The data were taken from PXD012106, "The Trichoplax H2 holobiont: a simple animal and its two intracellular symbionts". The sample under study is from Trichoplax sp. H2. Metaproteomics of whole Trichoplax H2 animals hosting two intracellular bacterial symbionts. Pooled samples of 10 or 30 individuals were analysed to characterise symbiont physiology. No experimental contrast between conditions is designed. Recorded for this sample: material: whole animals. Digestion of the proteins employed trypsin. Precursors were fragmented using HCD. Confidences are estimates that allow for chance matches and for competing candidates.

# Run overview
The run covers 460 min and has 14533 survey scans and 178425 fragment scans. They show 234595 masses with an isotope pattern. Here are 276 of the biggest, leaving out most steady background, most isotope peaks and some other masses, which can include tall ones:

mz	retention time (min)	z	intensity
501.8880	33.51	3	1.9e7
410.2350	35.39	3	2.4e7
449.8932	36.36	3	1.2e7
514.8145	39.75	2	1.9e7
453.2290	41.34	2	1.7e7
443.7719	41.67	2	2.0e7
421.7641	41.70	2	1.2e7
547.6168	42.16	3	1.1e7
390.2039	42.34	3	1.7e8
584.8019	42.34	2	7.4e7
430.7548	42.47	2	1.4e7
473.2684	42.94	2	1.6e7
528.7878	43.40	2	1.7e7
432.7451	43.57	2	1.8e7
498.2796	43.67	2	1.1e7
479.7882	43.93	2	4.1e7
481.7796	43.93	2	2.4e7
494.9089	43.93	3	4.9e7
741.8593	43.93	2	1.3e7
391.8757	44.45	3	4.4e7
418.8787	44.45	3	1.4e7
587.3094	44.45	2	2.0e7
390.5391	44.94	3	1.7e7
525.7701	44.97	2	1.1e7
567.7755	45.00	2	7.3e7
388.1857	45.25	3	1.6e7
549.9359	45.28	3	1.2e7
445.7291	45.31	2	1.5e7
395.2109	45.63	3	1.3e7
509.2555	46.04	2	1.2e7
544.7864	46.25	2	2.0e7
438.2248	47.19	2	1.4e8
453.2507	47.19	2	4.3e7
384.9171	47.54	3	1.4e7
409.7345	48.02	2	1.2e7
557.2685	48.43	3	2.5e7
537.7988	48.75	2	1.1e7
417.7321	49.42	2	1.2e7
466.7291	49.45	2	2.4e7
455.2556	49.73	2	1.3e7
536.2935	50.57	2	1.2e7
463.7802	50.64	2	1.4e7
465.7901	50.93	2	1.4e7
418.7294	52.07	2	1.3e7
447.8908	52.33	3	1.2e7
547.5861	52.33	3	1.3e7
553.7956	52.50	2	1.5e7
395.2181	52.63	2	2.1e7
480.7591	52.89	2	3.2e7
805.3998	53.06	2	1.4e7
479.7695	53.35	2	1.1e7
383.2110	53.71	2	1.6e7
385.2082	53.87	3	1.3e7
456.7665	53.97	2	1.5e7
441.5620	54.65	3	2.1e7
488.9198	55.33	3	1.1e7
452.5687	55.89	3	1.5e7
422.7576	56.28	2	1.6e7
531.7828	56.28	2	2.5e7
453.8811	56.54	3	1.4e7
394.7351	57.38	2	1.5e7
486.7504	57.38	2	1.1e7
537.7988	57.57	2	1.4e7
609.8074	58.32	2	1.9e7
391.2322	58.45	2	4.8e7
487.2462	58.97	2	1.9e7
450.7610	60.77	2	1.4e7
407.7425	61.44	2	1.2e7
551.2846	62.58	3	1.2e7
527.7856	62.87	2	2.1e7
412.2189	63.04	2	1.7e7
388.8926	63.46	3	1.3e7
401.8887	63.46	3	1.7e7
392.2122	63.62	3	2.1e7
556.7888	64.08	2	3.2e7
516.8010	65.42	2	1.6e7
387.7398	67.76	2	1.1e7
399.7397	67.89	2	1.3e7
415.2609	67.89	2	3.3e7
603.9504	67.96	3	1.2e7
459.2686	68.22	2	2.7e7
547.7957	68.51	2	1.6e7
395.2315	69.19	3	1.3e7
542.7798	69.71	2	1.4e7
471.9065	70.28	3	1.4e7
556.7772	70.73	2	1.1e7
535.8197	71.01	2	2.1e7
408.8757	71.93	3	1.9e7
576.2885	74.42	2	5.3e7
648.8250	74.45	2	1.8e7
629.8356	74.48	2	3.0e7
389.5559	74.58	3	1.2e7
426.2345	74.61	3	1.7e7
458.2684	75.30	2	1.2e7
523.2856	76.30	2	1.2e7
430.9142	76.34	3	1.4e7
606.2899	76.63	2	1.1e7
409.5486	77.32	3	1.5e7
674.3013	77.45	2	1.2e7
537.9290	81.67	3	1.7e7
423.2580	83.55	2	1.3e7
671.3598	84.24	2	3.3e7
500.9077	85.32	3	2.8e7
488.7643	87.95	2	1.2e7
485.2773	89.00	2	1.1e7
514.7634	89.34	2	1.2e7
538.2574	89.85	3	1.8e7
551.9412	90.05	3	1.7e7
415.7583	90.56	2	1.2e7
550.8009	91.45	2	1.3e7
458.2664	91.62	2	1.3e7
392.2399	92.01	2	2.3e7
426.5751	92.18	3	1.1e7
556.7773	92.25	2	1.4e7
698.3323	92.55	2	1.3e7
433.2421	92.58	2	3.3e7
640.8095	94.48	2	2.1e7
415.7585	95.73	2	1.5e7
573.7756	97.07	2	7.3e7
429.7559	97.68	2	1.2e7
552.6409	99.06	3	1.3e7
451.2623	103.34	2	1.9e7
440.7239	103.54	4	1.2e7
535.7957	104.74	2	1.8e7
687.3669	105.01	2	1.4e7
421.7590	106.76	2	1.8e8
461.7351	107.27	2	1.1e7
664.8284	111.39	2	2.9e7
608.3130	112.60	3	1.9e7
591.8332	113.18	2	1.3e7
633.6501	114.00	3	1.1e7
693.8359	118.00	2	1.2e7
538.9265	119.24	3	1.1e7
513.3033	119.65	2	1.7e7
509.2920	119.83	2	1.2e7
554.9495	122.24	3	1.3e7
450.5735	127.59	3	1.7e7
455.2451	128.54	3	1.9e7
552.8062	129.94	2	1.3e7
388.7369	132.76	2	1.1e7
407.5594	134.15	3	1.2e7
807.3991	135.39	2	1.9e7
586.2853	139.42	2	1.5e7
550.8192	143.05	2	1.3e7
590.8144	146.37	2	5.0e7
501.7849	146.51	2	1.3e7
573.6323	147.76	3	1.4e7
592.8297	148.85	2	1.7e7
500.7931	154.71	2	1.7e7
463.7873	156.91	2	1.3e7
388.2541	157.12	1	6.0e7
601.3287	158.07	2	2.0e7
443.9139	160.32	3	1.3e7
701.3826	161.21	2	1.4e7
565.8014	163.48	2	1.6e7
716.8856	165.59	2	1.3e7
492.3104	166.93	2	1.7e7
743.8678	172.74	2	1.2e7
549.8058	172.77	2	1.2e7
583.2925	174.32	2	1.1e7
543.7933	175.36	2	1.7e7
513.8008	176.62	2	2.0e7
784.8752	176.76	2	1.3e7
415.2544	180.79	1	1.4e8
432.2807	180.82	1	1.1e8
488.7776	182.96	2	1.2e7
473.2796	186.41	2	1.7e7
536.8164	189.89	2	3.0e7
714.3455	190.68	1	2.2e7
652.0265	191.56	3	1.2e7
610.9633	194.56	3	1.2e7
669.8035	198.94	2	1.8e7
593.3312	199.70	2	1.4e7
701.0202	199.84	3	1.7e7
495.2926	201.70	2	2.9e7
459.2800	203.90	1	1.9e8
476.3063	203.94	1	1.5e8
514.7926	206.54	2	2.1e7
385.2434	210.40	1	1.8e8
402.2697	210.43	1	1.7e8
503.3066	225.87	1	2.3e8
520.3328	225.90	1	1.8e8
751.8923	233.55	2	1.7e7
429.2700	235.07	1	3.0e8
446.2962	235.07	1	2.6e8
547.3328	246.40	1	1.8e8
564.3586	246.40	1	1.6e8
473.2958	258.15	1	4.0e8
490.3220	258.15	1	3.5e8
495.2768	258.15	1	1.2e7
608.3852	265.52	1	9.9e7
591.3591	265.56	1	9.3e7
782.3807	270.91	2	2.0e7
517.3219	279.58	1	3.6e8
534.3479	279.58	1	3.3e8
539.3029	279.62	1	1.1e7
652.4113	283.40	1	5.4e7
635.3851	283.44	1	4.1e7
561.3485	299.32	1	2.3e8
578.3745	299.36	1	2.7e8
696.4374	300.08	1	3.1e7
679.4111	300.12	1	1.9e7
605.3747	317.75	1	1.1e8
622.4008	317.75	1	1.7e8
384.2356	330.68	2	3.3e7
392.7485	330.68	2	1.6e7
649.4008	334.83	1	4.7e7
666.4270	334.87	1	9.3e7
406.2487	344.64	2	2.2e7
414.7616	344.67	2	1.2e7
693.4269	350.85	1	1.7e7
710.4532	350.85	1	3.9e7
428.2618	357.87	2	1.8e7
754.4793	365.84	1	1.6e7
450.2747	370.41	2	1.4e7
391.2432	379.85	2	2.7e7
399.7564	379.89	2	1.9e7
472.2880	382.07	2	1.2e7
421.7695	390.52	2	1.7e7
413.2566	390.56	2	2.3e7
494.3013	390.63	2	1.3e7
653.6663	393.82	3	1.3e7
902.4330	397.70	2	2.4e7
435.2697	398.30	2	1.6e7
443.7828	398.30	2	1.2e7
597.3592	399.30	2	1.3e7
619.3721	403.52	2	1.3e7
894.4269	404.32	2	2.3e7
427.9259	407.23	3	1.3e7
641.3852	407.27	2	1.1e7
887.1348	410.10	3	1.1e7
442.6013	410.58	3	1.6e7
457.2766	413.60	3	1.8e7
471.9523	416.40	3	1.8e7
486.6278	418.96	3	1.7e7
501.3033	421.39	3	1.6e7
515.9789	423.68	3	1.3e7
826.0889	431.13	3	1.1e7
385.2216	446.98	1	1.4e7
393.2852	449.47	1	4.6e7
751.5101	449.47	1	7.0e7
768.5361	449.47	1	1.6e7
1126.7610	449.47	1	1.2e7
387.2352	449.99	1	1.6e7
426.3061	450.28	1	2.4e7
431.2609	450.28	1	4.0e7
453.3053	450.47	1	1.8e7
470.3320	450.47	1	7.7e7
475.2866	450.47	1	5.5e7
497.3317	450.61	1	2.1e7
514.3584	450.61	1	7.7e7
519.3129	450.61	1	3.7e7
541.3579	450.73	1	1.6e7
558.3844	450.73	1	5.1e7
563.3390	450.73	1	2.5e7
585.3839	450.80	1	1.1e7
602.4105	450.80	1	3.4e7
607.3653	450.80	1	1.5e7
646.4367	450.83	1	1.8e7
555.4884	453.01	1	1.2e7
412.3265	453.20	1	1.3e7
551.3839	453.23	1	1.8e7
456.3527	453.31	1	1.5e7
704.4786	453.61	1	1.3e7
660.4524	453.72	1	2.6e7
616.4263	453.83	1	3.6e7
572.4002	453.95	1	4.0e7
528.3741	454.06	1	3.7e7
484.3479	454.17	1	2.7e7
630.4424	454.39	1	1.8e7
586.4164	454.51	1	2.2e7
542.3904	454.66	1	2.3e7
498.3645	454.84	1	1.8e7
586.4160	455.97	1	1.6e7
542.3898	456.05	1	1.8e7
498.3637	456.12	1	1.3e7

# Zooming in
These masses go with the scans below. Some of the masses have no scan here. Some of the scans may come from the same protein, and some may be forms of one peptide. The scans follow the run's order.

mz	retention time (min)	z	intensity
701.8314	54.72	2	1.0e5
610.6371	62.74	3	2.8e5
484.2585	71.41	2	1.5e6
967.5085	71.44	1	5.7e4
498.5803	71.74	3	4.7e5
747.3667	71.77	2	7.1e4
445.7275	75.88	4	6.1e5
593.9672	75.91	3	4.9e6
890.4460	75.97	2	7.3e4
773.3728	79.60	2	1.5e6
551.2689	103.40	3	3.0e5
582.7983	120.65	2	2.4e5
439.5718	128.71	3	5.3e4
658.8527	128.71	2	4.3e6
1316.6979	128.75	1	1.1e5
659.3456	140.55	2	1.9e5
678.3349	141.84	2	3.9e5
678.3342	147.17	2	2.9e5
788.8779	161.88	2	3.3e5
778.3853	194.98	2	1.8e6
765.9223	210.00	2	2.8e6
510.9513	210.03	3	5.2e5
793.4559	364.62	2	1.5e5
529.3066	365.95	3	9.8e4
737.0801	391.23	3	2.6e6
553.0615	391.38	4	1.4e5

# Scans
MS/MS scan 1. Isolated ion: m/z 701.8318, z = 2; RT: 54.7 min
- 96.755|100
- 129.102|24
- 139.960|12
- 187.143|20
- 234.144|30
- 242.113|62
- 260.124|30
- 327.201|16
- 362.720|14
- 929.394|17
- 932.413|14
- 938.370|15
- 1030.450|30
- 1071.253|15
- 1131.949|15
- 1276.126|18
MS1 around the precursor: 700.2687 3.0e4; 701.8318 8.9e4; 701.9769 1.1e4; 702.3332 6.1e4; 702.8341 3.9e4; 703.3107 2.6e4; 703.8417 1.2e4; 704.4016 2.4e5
Peak assignments: y2 at 234.14 | y8 at 929.39 | y9 at 1030.45 | b3 at 260.12 | y1-H2O at 129.10 | b3-H2O at 242.11
Putative IDs:
1) TGTLTTNM[Oxidation]M[Oxidation]SVSK: 90%

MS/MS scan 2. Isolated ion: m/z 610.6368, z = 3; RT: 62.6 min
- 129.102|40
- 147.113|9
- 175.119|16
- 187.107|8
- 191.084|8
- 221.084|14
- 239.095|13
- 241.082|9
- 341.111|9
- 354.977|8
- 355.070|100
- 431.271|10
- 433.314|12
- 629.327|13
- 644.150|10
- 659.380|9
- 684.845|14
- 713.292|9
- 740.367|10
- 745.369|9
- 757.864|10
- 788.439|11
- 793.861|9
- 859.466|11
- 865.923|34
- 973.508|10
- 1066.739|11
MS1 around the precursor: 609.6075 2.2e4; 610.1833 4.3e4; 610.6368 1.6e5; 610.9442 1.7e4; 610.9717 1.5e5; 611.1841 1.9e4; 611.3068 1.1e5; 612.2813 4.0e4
Peak assignments: y1 at 175.12 | y3 at 431.27 | y5 at 659.38 | y6 at 788.44 | y7 at 859.47 | y8 at 973.51 | y11²⁺ at 629.33 | y15²⁺ at 865.92 | b2 at 187.11 | y12-NH3²⁺ at 684.85
Putative IDs:
1) VSEEQGLNNAEVEKQR: 99%

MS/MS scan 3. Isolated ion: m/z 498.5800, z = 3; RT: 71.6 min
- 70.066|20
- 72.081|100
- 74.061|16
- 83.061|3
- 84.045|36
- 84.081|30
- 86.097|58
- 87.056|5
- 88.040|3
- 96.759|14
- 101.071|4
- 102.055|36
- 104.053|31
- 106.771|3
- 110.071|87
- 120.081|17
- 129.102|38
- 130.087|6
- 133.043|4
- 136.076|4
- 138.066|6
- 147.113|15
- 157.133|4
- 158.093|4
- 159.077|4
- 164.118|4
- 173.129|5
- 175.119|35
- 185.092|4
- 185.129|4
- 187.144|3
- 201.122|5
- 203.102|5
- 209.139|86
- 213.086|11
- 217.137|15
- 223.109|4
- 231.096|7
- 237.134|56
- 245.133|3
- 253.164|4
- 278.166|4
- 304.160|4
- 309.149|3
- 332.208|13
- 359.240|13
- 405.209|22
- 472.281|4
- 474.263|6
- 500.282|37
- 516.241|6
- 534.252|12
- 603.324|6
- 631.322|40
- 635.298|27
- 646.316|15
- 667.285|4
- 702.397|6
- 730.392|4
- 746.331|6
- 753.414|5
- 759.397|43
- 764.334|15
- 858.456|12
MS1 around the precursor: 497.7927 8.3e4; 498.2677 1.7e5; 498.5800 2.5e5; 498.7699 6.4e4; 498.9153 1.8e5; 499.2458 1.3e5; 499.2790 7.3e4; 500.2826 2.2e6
Peak assignments: y1 at 175.12 | y2 at 304.16 | y3 at 405.21 | y4 at 534.25 | y5 at 635.30 | y6 at 764.33 | b4 at 500.28 | b5 at 631.32 | b6 at 730.39 | y1-NH3 at 158.09 | y4-H2O at 516.24 | y5-H2O²⁺ at 309.15 | y6-H2O at 746.33 | b2-NH3 at 253.16 | a5 at 603.32 | a6 at 702.40 | imm. V at 72.08 | imm. T at 74.06 | imm. E-H2O at 84.05 | imm. L/I at 86.10 | imm. E at 102.06 | imm. M at 104.05
Putative IDs:
1) IRTEMVETETER: 99%

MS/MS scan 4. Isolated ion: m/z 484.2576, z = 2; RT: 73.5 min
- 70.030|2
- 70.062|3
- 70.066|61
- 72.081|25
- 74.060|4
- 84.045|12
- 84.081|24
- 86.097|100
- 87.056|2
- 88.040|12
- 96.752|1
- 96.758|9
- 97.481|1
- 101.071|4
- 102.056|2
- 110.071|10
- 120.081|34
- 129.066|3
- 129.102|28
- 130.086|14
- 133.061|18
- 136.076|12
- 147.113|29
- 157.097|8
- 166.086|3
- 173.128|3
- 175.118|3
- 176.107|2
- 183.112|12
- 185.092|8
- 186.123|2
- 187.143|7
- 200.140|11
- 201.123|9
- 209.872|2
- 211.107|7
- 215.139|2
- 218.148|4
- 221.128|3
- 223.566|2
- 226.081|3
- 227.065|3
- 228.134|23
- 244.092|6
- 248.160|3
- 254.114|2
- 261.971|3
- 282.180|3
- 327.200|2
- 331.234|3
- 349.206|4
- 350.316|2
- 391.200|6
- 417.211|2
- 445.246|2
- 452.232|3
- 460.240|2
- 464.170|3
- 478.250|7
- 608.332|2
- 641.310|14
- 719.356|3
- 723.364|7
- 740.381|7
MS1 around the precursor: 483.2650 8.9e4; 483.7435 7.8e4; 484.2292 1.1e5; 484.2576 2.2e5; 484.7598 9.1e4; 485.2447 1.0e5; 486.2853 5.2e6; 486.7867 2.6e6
Peak assignments: y1 at 147.11 | y2 at 248.16 | y3 at 349.21 | y4 at 478.25 | y5 at 641.31 | y6 at 740.38 | b2 at 228.13 | b3 at 327.20 | y1-H2O at 129.10 | y1-NH3 at 130.09 | y4-H2O at 460.24 | b2-NH3 at 211.11 | a2 at 200.14 | imm. V at 72.08 | imm. T at 74.06 | imm. E-H2O at 84.05 | imm. K-NH3 at 84.08 | imm. L/I at 86.10 | imm. N at 87.06 | imm. E at 102.06 | imm. Y at 136.08
Putative IDs:
1) LNVYETTK: 99%

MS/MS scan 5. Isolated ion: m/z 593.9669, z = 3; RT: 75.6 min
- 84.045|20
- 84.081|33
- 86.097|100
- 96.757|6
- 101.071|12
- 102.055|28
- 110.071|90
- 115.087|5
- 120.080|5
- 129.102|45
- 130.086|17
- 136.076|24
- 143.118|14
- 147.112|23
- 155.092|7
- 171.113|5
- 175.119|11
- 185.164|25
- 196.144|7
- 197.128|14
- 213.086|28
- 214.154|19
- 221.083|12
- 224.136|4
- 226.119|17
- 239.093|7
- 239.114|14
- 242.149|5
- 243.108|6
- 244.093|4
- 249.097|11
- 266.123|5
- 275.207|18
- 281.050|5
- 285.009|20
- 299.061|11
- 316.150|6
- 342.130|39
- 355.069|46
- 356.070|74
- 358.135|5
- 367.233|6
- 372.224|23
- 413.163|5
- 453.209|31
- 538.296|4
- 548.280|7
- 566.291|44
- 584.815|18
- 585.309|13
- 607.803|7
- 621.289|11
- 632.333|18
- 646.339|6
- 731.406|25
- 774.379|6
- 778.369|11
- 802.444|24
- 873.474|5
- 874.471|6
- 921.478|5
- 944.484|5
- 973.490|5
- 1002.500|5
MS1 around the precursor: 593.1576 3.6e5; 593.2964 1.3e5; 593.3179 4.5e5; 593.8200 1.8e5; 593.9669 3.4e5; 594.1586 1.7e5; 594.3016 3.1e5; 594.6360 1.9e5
Peak assignments: y1 at 147.11 | y2 at 275.21 | y5 at 632.33 | y6 at 731.41 | y7 at 802.44 | y8 at 873.47 | y11²⁺ at 607.80 | b2 at 239.11 | b4 at 453.21 | b5 at 566.29 | b7 at 778.37 | y1-H2O at 129.10 | y1-NH3 at 130.09 | y3-H2O at 372.22 | b5-H2O at 548.28 | a5 at 538.30 | int AV-CO at 143.12 | int AV at 171.11 | int PD at 213.09 | int AAV at 242.15 | int NQ at 243.11 | int QD at 244.09 | int TDV at 316.15 | int PDE at 342.13 | int NQD at 358.14 | int PDEA at 413.16 | imm. E-H2O at 84.05 | imm. K-NH3 at 84.08 | imm. L/I at 86.10 | imm. Q at 101.07 | imm. E at 102.06 | imm. H at 110.07
Putative IDs:
1) HTDVIPDEAAVNQDKK: 99%

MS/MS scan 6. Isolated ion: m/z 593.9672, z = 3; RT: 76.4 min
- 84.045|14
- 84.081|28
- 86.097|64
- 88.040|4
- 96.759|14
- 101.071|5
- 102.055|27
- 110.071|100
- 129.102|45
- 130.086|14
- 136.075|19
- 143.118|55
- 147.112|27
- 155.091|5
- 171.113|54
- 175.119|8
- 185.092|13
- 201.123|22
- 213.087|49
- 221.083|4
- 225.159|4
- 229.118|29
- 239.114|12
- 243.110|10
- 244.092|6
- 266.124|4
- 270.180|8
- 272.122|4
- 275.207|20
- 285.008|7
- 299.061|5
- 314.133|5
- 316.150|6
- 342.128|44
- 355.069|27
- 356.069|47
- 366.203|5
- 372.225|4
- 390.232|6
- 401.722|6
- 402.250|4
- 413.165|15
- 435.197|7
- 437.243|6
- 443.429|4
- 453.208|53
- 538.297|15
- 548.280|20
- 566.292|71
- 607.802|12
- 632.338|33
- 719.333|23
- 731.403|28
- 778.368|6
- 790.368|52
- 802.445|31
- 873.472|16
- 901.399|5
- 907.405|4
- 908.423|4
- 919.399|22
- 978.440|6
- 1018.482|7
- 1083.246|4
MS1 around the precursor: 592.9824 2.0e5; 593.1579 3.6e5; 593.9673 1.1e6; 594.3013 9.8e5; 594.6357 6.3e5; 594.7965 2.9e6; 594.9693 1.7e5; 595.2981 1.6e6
The same precursor as scan 5. Recurring here: scan 5's b7, y1, y2, y5, y6, y7, y8 and y11²⁺.
Peak assignments: y1 at 147.11 | y2 at 275.21 | y3 at 390.23 | y5 at 632.34 | y6 at 731.40 | y6²⁺ at 366.20 | y7 at 802.45 | y7²⁺ at 401.72 | y8 at 873.47 | y8²⁺ at 437.24 | y11²⁺ at 607.80 | b2 at 239.11 | b4 at 453.21 | b5 at 566.29 | b7 at 778.37 | b8 at 907.41 | b9 at 978.44 | y1-H2O at 129.10 | y1-NH3 at 130.09 | y3-H2O at 372.23 | b4-H2O at 435.20 | b5-H2O at 548.28 | a5 at 538.30 | int PD-CO at 185.09 | int PD at 213.09 | int NQ at 243.11 | int QD at 244.09 | int EAA at 272.12 | int TDV at 316.15 | int PDE at 342.13 | int PDEA at 413.17 | imm. E-H2O at 84.05 | imm. K-NH3 at 84.08 | imm. L/I at 86.10 | imm. D at 88.04 | imm. Q at 101.07 | imm. E at 102.06 | imm. H at 110.07
Putative IDs:
1) HTDVIPDEAAVNQDKK: 99%
Probably co-isolated: AVVEASDDNIR/2 at m/z 594.80, with b2 at 171.11 | y1 at 175.12 | b3 at 270.18 | y6 at 719.33 | y7 at 790.37 | y9 at 1018.48

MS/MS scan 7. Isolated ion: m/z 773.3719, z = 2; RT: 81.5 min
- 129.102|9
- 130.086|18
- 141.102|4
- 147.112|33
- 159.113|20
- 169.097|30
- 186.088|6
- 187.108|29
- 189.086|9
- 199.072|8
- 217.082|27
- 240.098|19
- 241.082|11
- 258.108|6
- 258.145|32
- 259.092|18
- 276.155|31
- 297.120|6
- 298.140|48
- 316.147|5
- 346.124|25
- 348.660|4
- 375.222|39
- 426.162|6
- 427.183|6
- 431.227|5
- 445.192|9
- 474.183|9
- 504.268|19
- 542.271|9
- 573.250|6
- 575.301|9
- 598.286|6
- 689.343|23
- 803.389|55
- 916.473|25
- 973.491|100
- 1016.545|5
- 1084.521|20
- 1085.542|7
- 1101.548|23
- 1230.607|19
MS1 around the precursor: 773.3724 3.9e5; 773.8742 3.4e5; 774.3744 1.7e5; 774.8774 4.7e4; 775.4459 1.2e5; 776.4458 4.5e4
Against scan 2, the neutral mass is about 284.16 Da lighter. Shared peaks include scan 2's b2. Shifted by that mass: that scan's y3 to 147.11 (y1 here), y5 to 375.22 (y3 here), y6 to 504.27 (y4 here), y7 to 575.30 (y5 here), y8 to 689.34 (y6 here).
Peak assignments: y1 at 147.11 | y2 at 276.16 | y3 at 375.22 | y4 at 504.27 | y5 at 575.30 | y6 at 689.34 | y7 at 803.39 | y8 at 916.47 | y9 at 973.49 | y10 at 1101.55 | b2 at 187.11 | b3 at 316.15 | b4 at 445.19 | b5 at 573.25 | y1-H2O at 129.10 | y1-NH3 at 130.09 | y2-H2O at 258.15 | y10-NH3 at 1084.52 | y10-H2O²⁺ at 542.27 | b2-H2O at 169.10 | b3-H2O at 298.14 | b4-H2O at 427.18 | a2 at 159.11 | int QG at 186.09 | int SE-CO at 189.09 | int SE-H2O at 199.07 | int SE at 217.08 | int EQ-H2O at 240.10 | int EE-H2O at 241.08 | int EQ at 258.11 | int EE at 259.09 | int SEE at 346.12 | int SEEQ at 474.18
Putative IDs:
1) VSEEQGLNNAEVEK: 99%

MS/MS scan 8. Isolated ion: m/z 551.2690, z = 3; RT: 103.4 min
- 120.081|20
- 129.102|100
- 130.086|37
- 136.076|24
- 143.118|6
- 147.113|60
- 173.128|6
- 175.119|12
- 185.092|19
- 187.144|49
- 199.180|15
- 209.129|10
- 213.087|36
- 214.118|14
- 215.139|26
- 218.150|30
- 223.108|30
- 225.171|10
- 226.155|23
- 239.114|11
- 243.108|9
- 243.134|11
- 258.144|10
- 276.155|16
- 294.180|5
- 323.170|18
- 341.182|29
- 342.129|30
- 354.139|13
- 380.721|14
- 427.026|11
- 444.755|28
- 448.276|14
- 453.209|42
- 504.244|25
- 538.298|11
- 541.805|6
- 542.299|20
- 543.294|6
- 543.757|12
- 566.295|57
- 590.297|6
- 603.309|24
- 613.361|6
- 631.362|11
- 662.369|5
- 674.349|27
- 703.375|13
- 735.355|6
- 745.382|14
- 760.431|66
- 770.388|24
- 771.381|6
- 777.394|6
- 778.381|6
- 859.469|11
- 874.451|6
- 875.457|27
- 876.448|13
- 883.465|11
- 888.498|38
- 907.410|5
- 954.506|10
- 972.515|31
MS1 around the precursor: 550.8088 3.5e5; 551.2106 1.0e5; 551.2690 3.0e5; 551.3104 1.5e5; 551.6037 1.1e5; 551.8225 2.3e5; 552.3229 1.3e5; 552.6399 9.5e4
Compared with scan 5, the neutral mass is about 128.09 Da lighter. The peaks in common include scan 5's b2, b4, b5, b7 and y1. Moved by the same mass, divided by the ion's charge: scan 5's y5 to 504.24 (y4 here), y6 to 603.31 (y5 here), y7 to 674.35 (y6 here), y8 to 745.38 (y7 here), y11²⁺ to 543.76 (y10²⁺ here).
Peak assignments: y1 at 147.11 | y4 at 504.24 | y5 at 603.31 | y6 at 674.35 | y7 at 745.38 | y10²⁺ at 543.76 | b2 at 239.11 | b3 at 354.14 | b4 at 453.21 | b5 at 566.30 | b7 at 778.38 | b8 at 907.41 | y1-H2O at 129.10 | y1-NH3 at 130.09 | b6-H2O²⁺ at 323.17 | a5 at 538.30 | int PDE at 342.13
Putative IDs:
1) HTDVIPDEAAVNQDK: 99%
Probably co-isolated: KPDPFANLAK/2 at m/z 550.81, with y2 at 218.15 | b2 at 226.16 | b3 at 341.18 | y7 at 760.43 | b7 at 770.39 | y8 at 875.46 | b8 at 883.47 | b9 at 954.51 | y9 at 972.52

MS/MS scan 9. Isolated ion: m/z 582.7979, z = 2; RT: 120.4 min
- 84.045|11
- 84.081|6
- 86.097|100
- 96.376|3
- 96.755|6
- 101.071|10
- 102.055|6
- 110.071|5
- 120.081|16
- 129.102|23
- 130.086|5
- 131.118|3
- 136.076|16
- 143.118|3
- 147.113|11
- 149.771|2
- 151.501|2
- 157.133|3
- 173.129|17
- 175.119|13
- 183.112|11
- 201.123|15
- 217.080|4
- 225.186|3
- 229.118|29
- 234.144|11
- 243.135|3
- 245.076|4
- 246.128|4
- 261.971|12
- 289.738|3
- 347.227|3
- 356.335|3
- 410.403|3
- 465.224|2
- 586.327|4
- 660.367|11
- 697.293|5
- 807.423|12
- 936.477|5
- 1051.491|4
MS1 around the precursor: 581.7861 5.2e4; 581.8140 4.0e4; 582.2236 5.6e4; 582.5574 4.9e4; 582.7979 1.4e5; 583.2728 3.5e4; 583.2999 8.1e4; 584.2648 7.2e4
Peak assignments: y1 at 147.11 | y2 at 234.14 | y3 at 347.23 | y6 at 660.37 | y8 at 936.48 | y9 at 1051.49 | b2 at 229.12 | y1-H2O at 129.10 | y1-NH3 at 130.09 | a2 at 201.12 | int DE-CO at 217.08 | int DE at 245.08 | imm. E-H2O at 84.05 | imm. K-NH3 at 84.08 | imm. L/I at 86.10 | imm. Q at 101.07 | imm. E at 102.06 | imm. F at 120.08
Putative IDs:
1) IDEFGQQLSK: 99%

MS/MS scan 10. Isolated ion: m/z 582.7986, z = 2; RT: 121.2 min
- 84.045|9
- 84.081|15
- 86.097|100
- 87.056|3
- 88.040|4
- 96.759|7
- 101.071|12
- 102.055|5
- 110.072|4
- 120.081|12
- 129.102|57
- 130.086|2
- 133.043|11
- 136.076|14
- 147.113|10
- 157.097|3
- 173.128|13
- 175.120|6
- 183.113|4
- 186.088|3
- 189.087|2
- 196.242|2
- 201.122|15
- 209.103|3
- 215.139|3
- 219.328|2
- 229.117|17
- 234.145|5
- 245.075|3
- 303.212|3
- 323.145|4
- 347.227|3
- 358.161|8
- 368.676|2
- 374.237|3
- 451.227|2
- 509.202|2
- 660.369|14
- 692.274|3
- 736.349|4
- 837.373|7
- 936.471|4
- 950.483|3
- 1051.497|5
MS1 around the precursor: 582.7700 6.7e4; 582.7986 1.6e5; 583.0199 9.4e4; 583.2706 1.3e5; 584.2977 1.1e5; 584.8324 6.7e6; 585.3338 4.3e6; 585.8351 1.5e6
The same precursor as scan 9. The peaks in common include scan 9's b2, y1, y2, y3, y6, y8 and y9.
Peak assignments: y1 at 147.11 | y2 at 234.15 | y3 at 347.23 | y6 at 660.37 | y8 at 936.47 | y9 at 1051.50 | b2 at 229.12 | b3 at 358.16 | y1-H2O at 129.10 | y1-NH3 at 130.09 | a2 at 201.12 | int GQ at 186.09 | int DE at 245.08 | imm. E-H2O at 84.05 | imm. K-NH3 at 84.08 | imm. L/I at 86.10 | imm. D at 88.04 | imm. Q at 101.07 | imm. E at 102.06 | imm. F at 120.08
Putative IDs:
1) IDEFGQQLSK: 99%

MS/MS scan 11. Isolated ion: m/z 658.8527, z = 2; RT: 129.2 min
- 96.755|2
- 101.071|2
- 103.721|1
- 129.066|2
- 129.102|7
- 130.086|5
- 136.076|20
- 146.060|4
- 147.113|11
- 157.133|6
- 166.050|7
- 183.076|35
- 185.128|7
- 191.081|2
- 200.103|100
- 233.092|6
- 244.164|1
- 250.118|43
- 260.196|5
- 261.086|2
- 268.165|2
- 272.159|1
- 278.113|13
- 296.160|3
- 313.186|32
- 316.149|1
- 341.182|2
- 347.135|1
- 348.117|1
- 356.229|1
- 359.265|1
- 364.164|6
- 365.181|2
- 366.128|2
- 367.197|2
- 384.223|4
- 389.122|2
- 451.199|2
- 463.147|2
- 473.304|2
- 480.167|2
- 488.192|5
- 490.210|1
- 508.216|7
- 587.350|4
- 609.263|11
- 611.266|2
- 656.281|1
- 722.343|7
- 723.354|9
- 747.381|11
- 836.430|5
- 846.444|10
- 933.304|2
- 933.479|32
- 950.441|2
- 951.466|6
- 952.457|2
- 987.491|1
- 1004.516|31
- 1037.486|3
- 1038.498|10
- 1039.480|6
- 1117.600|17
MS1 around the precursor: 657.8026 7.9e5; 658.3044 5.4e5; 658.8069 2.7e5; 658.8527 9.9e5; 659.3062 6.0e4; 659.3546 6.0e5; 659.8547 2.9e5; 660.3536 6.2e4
Peak assignments: y1 at 147.11 | y2 at 260.20 | y3 at 359.27 | y4 at 473.30 | y5 at 587.35 | y6 at 747.38 | y7 at 846.44 | y8 at 933.48 | y9 at 1004.52 | y10 at 1117.60 | b2 at 200.10 | b3 at 313.19 | b4 at 384.22 | y1-H2O at 129.10 | y1-NH3 at 130.09 | y9-NH3 at 987.49 | b2-NH3 at 183.08 | b3-NH3 at 296.16 | b4-NH3 at 367.20 | a4 at 356.23 | int LA-CO at 157.13 | int LA at 185.13 | int LAS at 272.16 | int SVC[Carbamidomethyl] at 347.14 | int C[Carbamidomethyl]NN at 389.12 | int VC[Carbamidomethyl]NN at 488.19 | imm. Q at 101.07
Putative IDs:
1) AQLASVC[Carbamidomethyl]NNVIK: 99%
Probably co-isolated: NYSDIITGSC[Carbamidomethyl]GK/2 at m/z 657.80, with b2 at 278.11 | y3 at 364.16 | y4 at 451.20 | y5 at 508.22 | y6 at 609.26 | y7 at 722.34 | y10 at 1037.49

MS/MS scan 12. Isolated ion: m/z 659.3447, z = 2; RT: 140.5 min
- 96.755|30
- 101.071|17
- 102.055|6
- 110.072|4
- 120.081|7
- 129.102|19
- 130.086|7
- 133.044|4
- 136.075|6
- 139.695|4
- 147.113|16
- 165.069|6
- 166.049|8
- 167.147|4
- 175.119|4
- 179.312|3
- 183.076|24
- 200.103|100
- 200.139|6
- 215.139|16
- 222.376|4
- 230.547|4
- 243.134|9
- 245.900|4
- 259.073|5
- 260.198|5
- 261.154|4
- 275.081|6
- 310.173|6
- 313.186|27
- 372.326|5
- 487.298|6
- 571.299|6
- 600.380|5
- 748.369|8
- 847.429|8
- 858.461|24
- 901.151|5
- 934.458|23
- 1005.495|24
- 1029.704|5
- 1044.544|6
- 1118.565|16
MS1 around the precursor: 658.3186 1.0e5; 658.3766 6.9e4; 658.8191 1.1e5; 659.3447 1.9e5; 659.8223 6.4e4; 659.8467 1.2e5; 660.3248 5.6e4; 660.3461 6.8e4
Relative to scan 11, the neutral mass is about 0.98 Da heavier. Shared peaks include scan 11's b2, b3, y1 and y2. Moved by the same mass: that scan's y6 to 748.37, y7 to 847.43, y8 to 934.46, y9 to 1005.50, y10 to 1118.57.
Peak assignments: y1 at 147.11 | y2 at 260.20 | y6 at 748.37 | y7 at 847.43 | y8 at 934.46 | y9 at 1005.50 | y10 at 1118.57 | b2 at 200.10 | b3 at 313.19 | y1-H2O at 129.10 | y1-NH3 at 130.09 | y5-NH3 at 571.30 | b2-NH3 at 183.08 | imm. Q at 101.07 | imm. C(cam) at 133.04
Putative IDs:
1) AQLASVC[Carbamidomethyl]N[Deamidated]NVIK: 50%
2) AQLASVC[Carbamidomethyl]NN[Deamidated]VIK: 45%

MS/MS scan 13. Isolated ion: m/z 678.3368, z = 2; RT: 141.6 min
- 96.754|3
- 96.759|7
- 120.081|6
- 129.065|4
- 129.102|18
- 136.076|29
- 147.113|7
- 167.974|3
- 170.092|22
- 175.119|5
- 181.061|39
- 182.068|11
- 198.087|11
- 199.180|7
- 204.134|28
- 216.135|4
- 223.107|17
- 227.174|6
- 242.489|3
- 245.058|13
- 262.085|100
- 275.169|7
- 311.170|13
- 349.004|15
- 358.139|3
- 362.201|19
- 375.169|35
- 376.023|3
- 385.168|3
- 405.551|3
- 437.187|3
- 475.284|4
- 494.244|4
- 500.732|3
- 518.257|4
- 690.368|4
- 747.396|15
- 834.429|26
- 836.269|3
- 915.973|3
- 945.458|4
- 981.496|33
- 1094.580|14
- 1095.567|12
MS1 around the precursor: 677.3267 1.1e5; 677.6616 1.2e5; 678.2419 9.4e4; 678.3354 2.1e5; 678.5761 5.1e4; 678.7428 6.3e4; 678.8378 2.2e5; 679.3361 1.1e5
Peak assignments: y1 at 147.11 | y2 at 204.13 | y3 at 275.17 | y4 at 362.20 | y5 at 475.28 | y7 at 690.37 | y8 at 747.40 | y9 at 834.43 | y10 at 981.50 | y11 at 1094.58 | b2 at 262.09 | b3 at 375.17 | y1-H2O at 129.10 | b2-CH4SO at 198.09 | b2-NH3 at 245.06 | b3-CH4SO at 311.17 | b3-NH3 at 358.14 | int AG at 129.07 | imm. F at 120.08
Putative IDs:
1) NM[Oxidation]LFSGTNISAGK: 99%

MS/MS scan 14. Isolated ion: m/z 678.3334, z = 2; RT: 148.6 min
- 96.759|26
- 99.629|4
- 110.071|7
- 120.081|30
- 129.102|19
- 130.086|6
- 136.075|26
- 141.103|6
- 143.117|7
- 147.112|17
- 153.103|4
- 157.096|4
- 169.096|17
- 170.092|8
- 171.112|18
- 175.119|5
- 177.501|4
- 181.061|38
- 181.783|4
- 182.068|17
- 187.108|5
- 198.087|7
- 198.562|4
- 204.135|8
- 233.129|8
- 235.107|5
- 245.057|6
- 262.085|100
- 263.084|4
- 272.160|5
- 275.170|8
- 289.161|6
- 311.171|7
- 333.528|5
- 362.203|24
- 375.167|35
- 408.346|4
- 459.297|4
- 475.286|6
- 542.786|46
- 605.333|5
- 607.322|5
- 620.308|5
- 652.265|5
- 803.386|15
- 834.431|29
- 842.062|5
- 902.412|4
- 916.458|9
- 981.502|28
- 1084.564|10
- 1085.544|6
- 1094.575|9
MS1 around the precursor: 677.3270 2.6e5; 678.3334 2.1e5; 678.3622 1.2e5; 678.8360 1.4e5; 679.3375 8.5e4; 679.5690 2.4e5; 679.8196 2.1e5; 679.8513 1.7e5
The same precursor as scan 13, but 7 min later. The peaks in common include scan 13's y1, y2, y3, y4, y5, y9, y10 and y11.
Peak assignments: y1 at 147.11 | y2 at 204.14 | y3 at 275.17 | y4 at 362.20 | y5 at 475.29 | y9 at 834.43 | y10 at 981.50 | y11 at 1094.58 | b2 at 262.09 | b3 at 375.17 | y1-H2O at 129.10 | y1-NH3 at 130.09 | y2-NH3 at 187.11 | b2-CH4SO at 198.09 | b2-NH3 at 245.06 | b3-CH4SO at 311.17 | int FS at 235.11 | int ISA at 272.16 | imm. F at 120.08
Putative IDs:
1) NM[Oxidation]LFSGTNISAGK: 99%

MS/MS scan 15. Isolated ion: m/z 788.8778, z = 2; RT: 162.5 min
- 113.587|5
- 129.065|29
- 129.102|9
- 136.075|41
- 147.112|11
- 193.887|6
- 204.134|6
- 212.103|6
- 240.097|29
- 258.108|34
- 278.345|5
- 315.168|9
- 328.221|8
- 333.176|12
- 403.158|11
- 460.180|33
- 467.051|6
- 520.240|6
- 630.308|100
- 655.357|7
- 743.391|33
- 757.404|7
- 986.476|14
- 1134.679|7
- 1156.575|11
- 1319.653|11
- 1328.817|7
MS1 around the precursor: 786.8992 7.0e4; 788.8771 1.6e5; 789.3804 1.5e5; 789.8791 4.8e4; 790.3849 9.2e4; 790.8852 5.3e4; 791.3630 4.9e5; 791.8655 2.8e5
Peak assignments: y1 at 147.11 | y2 at 204.13 | y3 at 333.18 | y6 at 630.31 | y7 at 743.39 | y9 at 986.48 | y11 at 1156.58 | y12 at 1319.65 | b2 at 258.11 | y1-H2O at 129.10 | y3-H2O at 315.17 | b2-H2O at 240.10 | b3-H2O at 403.16 | b4-H2O at 460.18 | imm. Y at 136.08
Putative IDs:
1) EQYGLNELPAEEGK: 99%

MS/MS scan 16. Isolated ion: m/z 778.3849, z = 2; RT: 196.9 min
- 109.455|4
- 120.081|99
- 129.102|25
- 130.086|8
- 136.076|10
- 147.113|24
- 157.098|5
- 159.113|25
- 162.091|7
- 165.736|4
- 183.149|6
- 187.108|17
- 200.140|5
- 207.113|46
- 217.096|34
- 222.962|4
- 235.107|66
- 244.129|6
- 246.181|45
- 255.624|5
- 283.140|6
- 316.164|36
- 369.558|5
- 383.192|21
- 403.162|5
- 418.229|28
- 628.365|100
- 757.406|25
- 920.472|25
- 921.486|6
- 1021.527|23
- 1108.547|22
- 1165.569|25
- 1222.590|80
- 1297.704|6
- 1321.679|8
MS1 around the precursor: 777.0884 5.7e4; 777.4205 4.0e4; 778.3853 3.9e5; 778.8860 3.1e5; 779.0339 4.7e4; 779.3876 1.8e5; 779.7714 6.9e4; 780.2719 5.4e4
Peak assignments: y1 at 147.11 | y2 at 246.18 | y4 at 418.23 | y6 at 628.37 | y7 at 757.41 | y8 at 920.47 | y9 at 1021.53 | y10 at 1108.55 | y11 at 1165.57 | y12 at 1222.59 | b2 at 235.11 | y1-H2O at 129.10 | y1-NH3 at 130.09 | b2-H2O at 217.10 | b3-H2O at 316.16 | a2 at 207.11 | int VG at 157.10 | int SV-CO at 159.11 | int SV at 187.11 | int SVG at 244.13 | int PIGD at 383.19 | imm. F at 120.08 | imm. Y at 136.08
Putative IDs:
1) FSVGGSTYEPIGDVK: 99%

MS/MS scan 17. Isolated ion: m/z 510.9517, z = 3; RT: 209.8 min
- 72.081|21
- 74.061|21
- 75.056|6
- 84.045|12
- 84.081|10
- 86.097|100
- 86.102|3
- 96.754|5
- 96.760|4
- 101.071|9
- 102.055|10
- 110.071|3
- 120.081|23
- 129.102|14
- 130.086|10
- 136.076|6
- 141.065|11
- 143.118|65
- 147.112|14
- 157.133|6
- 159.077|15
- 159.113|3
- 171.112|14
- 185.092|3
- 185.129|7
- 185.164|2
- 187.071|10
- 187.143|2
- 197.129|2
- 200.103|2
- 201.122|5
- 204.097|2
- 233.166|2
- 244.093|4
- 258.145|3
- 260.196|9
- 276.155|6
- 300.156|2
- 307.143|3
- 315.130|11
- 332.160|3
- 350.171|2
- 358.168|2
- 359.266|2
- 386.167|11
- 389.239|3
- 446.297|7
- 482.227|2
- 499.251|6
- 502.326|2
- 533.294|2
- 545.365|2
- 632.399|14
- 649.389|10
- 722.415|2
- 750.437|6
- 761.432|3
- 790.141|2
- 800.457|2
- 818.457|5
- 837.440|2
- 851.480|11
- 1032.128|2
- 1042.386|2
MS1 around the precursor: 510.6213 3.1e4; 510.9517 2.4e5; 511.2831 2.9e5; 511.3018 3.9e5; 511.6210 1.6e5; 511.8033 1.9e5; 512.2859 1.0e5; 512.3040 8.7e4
Peak assignments: y1 at 147.11 | y1²⁺ at 74.06 | y2 at 260.20 | y3 at 359.27 | y4 at 446.30 | y5 at 545.37 | y6 at 632.40 | y7 at 761.43 | y8 at 818.46 | b2 at 187.07 | b3 at 315.13 | b4 at 386.17 | b5 at 499.25 | y1-H2O at 129.10 | y1-NH3 at 130.09 | y8-H2O at 800.46 | b5-NH3 at 482.23 | a2 at 159.08 | int AI-CO at 157.13 | int AI at 185.13 | int QA at 200.10 | int DQ at 244.09 | imm. V at 72.08 | imm. E-H2O at 84.05 | imm. K-NH3 at 84.08 | imm. L/I at 86.10 | imm. Q at 101.07 | imm. E at 102.06
Putative IDs:
1) ADQAILTGESVSVLK: 99%
Probably co-isolated: GITTFLIEK/2 at m/z 511.30, with b2 at 171.11 | y2 at 276.16 | y3 at 389.24 | y4 at 502.33 | y5 at 649.39 | y6 at 750.44

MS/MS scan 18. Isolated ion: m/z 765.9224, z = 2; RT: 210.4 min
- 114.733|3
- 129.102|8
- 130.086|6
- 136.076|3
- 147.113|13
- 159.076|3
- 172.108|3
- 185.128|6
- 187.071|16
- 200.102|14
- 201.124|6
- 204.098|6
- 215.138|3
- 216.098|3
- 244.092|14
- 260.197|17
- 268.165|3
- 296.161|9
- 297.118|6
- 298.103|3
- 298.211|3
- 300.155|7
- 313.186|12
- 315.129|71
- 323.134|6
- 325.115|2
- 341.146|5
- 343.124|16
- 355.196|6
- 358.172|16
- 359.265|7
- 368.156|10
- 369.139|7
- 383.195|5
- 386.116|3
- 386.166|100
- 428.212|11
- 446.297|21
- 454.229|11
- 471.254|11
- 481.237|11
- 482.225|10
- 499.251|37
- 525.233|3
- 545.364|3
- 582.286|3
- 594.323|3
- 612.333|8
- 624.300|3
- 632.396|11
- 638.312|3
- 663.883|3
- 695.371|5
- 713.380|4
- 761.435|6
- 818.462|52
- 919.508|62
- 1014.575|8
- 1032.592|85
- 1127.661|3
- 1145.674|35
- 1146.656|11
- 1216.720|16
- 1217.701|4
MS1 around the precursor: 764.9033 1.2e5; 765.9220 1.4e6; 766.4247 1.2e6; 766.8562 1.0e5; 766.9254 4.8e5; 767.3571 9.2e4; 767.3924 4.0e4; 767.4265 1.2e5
Same neutral mass as scan 17, at another charge. Recurring here: that scan's y1, y2, y3, y4, y5, y6, y7 and y8.
Peak assignments: y1 at 147.11 | y2 at 260.20 | y3 at 359.27 | y4 at 446.30 | y5 at 545.36 | y6 at 632.40 | y7 at 761.44 | y8 at 818.46 | y9 at 919.51 | y10 at 1032.59 | y11 at 1145.67 | y12 at 1216.72 | b2 at 187.07 | b3 at 315.13 | b4 at 386.17 | b5 at 499.25 | b6 at 612.33 | b7 at 713.38 | y1-H2O at 129.10 | y1-NH3 at 130.09 | y10-H2O at 1014.58 | y11-H2O at 1127.66 | y13-H2O²⁺ at 663.88 | b3-H2O at 297.12 | b3-NH3 at 298.10 | b4-H2O at 368.16 | b4-NH3 at 369.14 | b5-H2O at 481.24 | b5-NH3 at 482.23 | b6-H2O at 594.32 | b7-H2O at 695.37 | a2 at 159.08 | a4 at 358.17 | a5 at 471.25 | int QA-CO at 172.11 | int AI at 185.13 | int QA at 200.10 | int LT at 215.14 | int DQ-CO at 216.10 | int DQ at 244.09 | int AIL at 298.21 | int QAI at 313.19 | int DQAI at 428.21
Putative IDs:
1) ADQAILTGESVSVLK: 99%

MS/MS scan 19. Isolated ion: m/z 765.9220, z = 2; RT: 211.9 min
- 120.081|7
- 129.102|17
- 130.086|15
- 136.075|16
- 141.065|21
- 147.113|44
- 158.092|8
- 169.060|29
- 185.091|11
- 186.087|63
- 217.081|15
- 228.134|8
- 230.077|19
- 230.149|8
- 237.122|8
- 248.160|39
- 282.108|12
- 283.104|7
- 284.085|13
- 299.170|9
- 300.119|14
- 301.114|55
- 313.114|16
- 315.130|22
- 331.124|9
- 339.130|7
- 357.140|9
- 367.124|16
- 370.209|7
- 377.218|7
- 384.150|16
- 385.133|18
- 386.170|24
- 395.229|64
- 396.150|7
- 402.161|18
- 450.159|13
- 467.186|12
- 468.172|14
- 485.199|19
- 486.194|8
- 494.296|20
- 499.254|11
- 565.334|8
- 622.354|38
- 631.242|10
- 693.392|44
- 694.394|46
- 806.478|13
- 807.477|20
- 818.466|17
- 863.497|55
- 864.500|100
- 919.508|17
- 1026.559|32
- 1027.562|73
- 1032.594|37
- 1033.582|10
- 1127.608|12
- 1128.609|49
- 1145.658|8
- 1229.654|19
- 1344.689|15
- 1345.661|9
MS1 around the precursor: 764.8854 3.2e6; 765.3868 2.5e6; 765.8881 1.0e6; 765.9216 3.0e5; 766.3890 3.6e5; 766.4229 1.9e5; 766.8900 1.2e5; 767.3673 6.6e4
The same precursor as scan 18, but 2 min later. Shared peaks include that scan's b3, b4, b5, y1, y8, y9, y10 and y11.
Peak assignments: y1 at 147.11 | y8 at 818.47 | y9 at 919.51 | y10 at 1032.59 | y11 at 1145.66 | b3 at 315.13 | b4 at 386.17 | b5 at 499.25 | y1-H2O at 129.10 | y1-NH3 at 130.09 | b2-H2O at 169.06
Putative IDs:
1) ADQAILTGESVSVLK: 90%

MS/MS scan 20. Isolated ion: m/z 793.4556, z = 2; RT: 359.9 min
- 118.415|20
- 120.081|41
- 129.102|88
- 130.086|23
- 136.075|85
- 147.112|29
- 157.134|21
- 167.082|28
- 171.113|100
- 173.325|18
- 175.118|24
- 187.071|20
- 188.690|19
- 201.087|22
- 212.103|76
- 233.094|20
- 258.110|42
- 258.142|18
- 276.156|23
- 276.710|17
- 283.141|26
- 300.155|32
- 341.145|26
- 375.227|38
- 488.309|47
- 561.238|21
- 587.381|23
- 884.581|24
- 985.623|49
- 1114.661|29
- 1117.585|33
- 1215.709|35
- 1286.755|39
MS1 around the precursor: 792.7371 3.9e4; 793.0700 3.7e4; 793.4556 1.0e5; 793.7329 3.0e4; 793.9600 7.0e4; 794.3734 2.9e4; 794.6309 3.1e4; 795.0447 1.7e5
Peak assignments: y1 at 147.11 | y2 at 276.16 | y3 at 375.23 | y4 at 488.31 | y5 at 587.38 | y8 at 884.58 | y9 at 985.62 | y10 at 1114.66 | y11 at 1215.71 | y12 at 1286.76 | b2 at 171.11 | b3 at 300.16 | y1-H2O at 129.10 | y1-NH3 at 130.09 | y2-H2O at 258.14 | int GE at 187.07 | int EA at 201.09 | int GEA at 258.11
Putative IDs:
1) IGEATETALLVLVEK: 99%

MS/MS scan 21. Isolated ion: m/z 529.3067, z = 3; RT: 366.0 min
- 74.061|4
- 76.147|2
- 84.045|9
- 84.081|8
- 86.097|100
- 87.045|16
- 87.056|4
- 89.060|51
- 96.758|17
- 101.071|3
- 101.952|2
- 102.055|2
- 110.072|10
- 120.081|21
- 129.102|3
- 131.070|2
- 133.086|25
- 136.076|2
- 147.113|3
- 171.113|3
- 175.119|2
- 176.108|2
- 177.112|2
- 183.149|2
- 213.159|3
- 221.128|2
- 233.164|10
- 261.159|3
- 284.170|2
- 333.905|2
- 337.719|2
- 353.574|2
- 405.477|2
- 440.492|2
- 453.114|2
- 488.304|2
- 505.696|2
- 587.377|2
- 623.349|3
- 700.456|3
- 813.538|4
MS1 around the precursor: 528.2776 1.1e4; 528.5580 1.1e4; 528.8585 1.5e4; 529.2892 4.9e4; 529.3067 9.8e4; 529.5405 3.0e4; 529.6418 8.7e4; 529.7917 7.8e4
The same neutral mass as scan 20, in a different charge state, but 6 min later. The peaks in common include scan 20's b2, y1, y4 and y5.
Peak assignments: y1 at 147.11 | y1²⁺ at 74.06 | y4 at 488.30 | y5 at 587.38 | y6 at 700.46 | y7 at 813.54 | b2 at 171.11 | y1-H2O at 129.10 | imm. E-H2O at 84.05 | imm. K-NH3 at 84.08 | imm. L/I at 86.10 | imm. E at 102.06
Putative IDs:
1) IGEATETALLVLVEK: 90%

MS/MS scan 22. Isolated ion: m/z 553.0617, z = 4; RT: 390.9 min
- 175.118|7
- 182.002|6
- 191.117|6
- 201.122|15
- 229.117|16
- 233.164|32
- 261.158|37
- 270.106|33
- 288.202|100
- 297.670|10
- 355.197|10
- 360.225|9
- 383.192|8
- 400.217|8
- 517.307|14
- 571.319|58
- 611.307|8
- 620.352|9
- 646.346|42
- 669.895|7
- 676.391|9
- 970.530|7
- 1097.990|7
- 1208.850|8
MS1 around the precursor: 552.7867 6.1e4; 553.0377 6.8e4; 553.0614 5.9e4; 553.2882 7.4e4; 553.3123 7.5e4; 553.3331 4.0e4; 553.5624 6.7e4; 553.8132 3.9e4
Peak assignments: y1 at 175.12 | y2 at 288.20 | y5 at 571.32 | y12²⁺ at 620.35 | b2 at 261.16 | b3 at 360.23 | b9 at 970.53 | b6-H2O at 611.31 | a2 at 233.16 | int DI-CO at 201.12 | int DI at 229.12 | int PGD at 270.11 | int PGDI at 383.19 | int VGDK at 400.22
Putative IDs:
1) FLVPGDIVEVAVGDKVPADIR: 90%

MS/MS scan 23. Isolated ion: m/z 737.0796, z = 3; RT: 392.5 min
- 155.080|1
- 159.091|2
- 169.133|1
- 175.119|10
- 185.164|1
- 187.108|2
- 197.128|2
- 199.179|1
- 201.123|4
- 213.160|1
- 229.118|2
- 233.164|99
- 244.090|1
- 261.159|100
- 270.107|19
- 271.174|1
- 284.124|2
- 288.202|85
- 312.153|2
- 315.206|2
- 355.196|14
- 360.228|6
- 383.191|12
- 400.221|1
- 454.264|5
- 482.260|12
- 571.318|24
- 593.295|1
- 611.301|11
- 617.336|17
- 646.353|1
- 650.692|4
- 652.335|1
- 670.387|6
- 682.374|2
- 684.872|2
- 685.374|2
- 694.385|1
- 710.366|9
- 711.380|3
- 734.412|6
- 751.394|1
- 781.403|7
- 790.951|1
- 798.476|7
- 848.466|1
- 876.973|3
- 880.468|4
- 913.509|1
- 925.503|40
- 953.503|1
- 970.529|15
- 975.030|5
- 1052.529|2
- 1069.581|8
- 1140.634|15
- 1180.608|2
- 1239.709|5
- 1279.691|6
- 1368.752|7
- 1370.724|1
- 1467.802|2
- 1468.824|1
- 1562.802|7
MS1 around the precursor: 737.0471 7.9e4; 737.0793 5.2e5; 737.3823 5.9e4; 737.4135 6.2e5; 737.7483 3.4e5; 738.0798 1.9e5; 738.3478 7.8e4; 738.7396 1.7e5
Same neutral mass as scan 22, at another charge, but 2 min later. Shared peaks include that scan's b2, b3, b9, y1, y2 and y5.
Peak assignments: y1 at 175.12 | y2 at 288.20 | y5 at 571.32 | y6 at 670.39 | y7 at 798.48 | y8 at 913.51 | y13 at 1368.75 | y13²⁺ at 684.87 | y14 at 1467.80 | y14²⁺ at 734.41 | y15²⁺ at 790.95 | y16²⁺ at 848.47 | y17²⁺ at 876.97 | y18²⁺ at 925.50 | y18³⁺ at 617.34 | y19²⁺ at 975.03 | b2 at 261.16 | b3 at 360.23 | b9 at 970.53 | b10 at 1069.58 | b11 at 1140.63 | b12 at 1239.71 | y2-NH3 at 271.17 | y9-NH3 at 953.50 | a2 at 233.16 | int PG at 155.08 | int VP-CO at 169.13 | int LV-CO at 185.16 | int VP at 197.13 | int DI-CO at 201.12 | int LV at 213.16 | int DI at 229.12 | int PGD at 270.11 | int PAD at 284.12 | int PGDI at 383.19 | int VGDK at 400.22 | int PGDIV at 482.26 | int PGDIVE at 611.30 | y13²⁺ 13C at 685.37
Putative IDs:
1) FLVPGDIVEVAVGDKVPADIR: 99%

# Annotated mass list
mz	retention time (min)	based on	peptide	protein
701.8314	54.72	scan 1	TGTLTTNM[Oxidation]M[Oxidation]SVSK	Calcium-transporting ATPase (B3S4L8)
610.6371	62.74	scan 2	VSEEQGLNNAEVEKQR	Calcium-transporting ATPase (B3S4L8)
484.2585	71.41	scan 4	LNVYETTK	Calcium-transporting ATPase (B3S4L8)
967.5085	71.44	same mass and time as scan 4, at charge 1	LNVYETTK	Calcium-transporting ATPase (B3S4L8)
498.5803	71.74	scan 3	IRTEMVETETER	Calcium-transporting ATPase (B3S4L8)
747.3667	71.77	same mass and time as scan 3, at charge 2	IRTEMVETETER	Calcium-transporting ATPase (B3S4L8)
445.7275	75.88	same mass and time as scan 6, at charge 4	HTDVIPDEAAVNQDKK	Calcium-transporting ATPase (B3S4L8)
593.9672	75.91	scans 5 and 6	HTDVIPDEAAVNQDKK	Calcium-transporting ATPase (B3S4L8)
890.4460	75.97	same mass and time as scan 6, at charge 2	HTDVIPDEAAVNQDKK	Calcium-transporting ATPase (B3S4L8)
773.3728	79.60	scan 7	VSEEQGLNNAEVEK	Calcium-transporting ATPase (B3S4L8)
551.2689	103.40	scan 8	HTDVIPDEAAVNQDK	Calcium-transporting ATPase (B3S4L8)
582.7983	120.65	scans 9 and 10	IDEFGQQLSK	Calcium-transporting ATPase (B3S4L8)
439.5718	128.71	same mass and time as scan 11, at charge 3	AQLASVC[Carbamidomethyl]NNVIK	Calcium-transporting ATPase (B3S4L8)
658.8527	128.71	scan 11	AQLASVC[Carbamidomethyl]NNVIK	Calcium-transporting ATPase (B3S4L8)
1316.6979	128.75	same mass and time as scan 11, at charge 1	AQLASVC[Carbamidomethyl]NNVIK	Calcium-transporting ATPase (B3S4L8)
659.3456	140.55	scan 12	AQLASVC[Carbamidomethyl]N[Deamidated]NVIK (site uncertain)	Calcium-transporting ATPase (B3S4L8)
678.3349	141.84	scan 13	NM[Oxidation]LFSGTNISAGK	Calcium-transporting ATPase (B3S4L8)
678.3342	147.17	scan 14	NM[Oxidation]LFSGTNISAGK	Calcium-transporting ATPase (B3S4L8)
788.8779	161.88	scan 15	EQYGLNELPAEEGK	Calcium-transporting ATPase (B3S4L8)
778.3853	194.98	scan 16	FSVGGSTYEPIGDVK	Calcium-transporting ATPase (B3S4L8)
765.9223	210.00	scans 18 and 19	ADQAILTGESVSVLK	Calcium-transporting ATPase (B3S4L8)
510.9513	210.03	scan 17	ADQAILTGESVSVLK	Calcium-transporting ATPase (B3S4L8)
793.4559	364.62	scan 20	IGEATETALLVLVEK	Calcium-transporting ATPase (B3S4L8)
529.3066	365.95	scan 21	IGEATETALLVLVEK	Calcium-transporting ATPase (B3S4L8)
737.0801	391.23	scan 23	FLVPGDIVEVAVGDKVPADIR	Calcium-transporting ATPase (B3S4L8)
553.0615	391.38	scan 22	FLVPGDIVEVAVGDKVPADIR	Calcium-transporting ATPase (B3S4L8)

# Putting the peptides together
- Scans 1, 2, 3, 4, 5, 6, 7, 8, 9, 10, 11, 12, 13, 14, 15, 16, 17, 18, 19, 20, 21, 22 and 23: 15 peptides of Calcium-transporting ATPase (TRIADDRAFT_28963, B3S4L8, Trichoplax adhaerens). These scans cover residues 18-47, 144-164, 175-218, 235-246, 253-262, 353-365, 382-396, 438-460 and 466-477 of its 994 residues.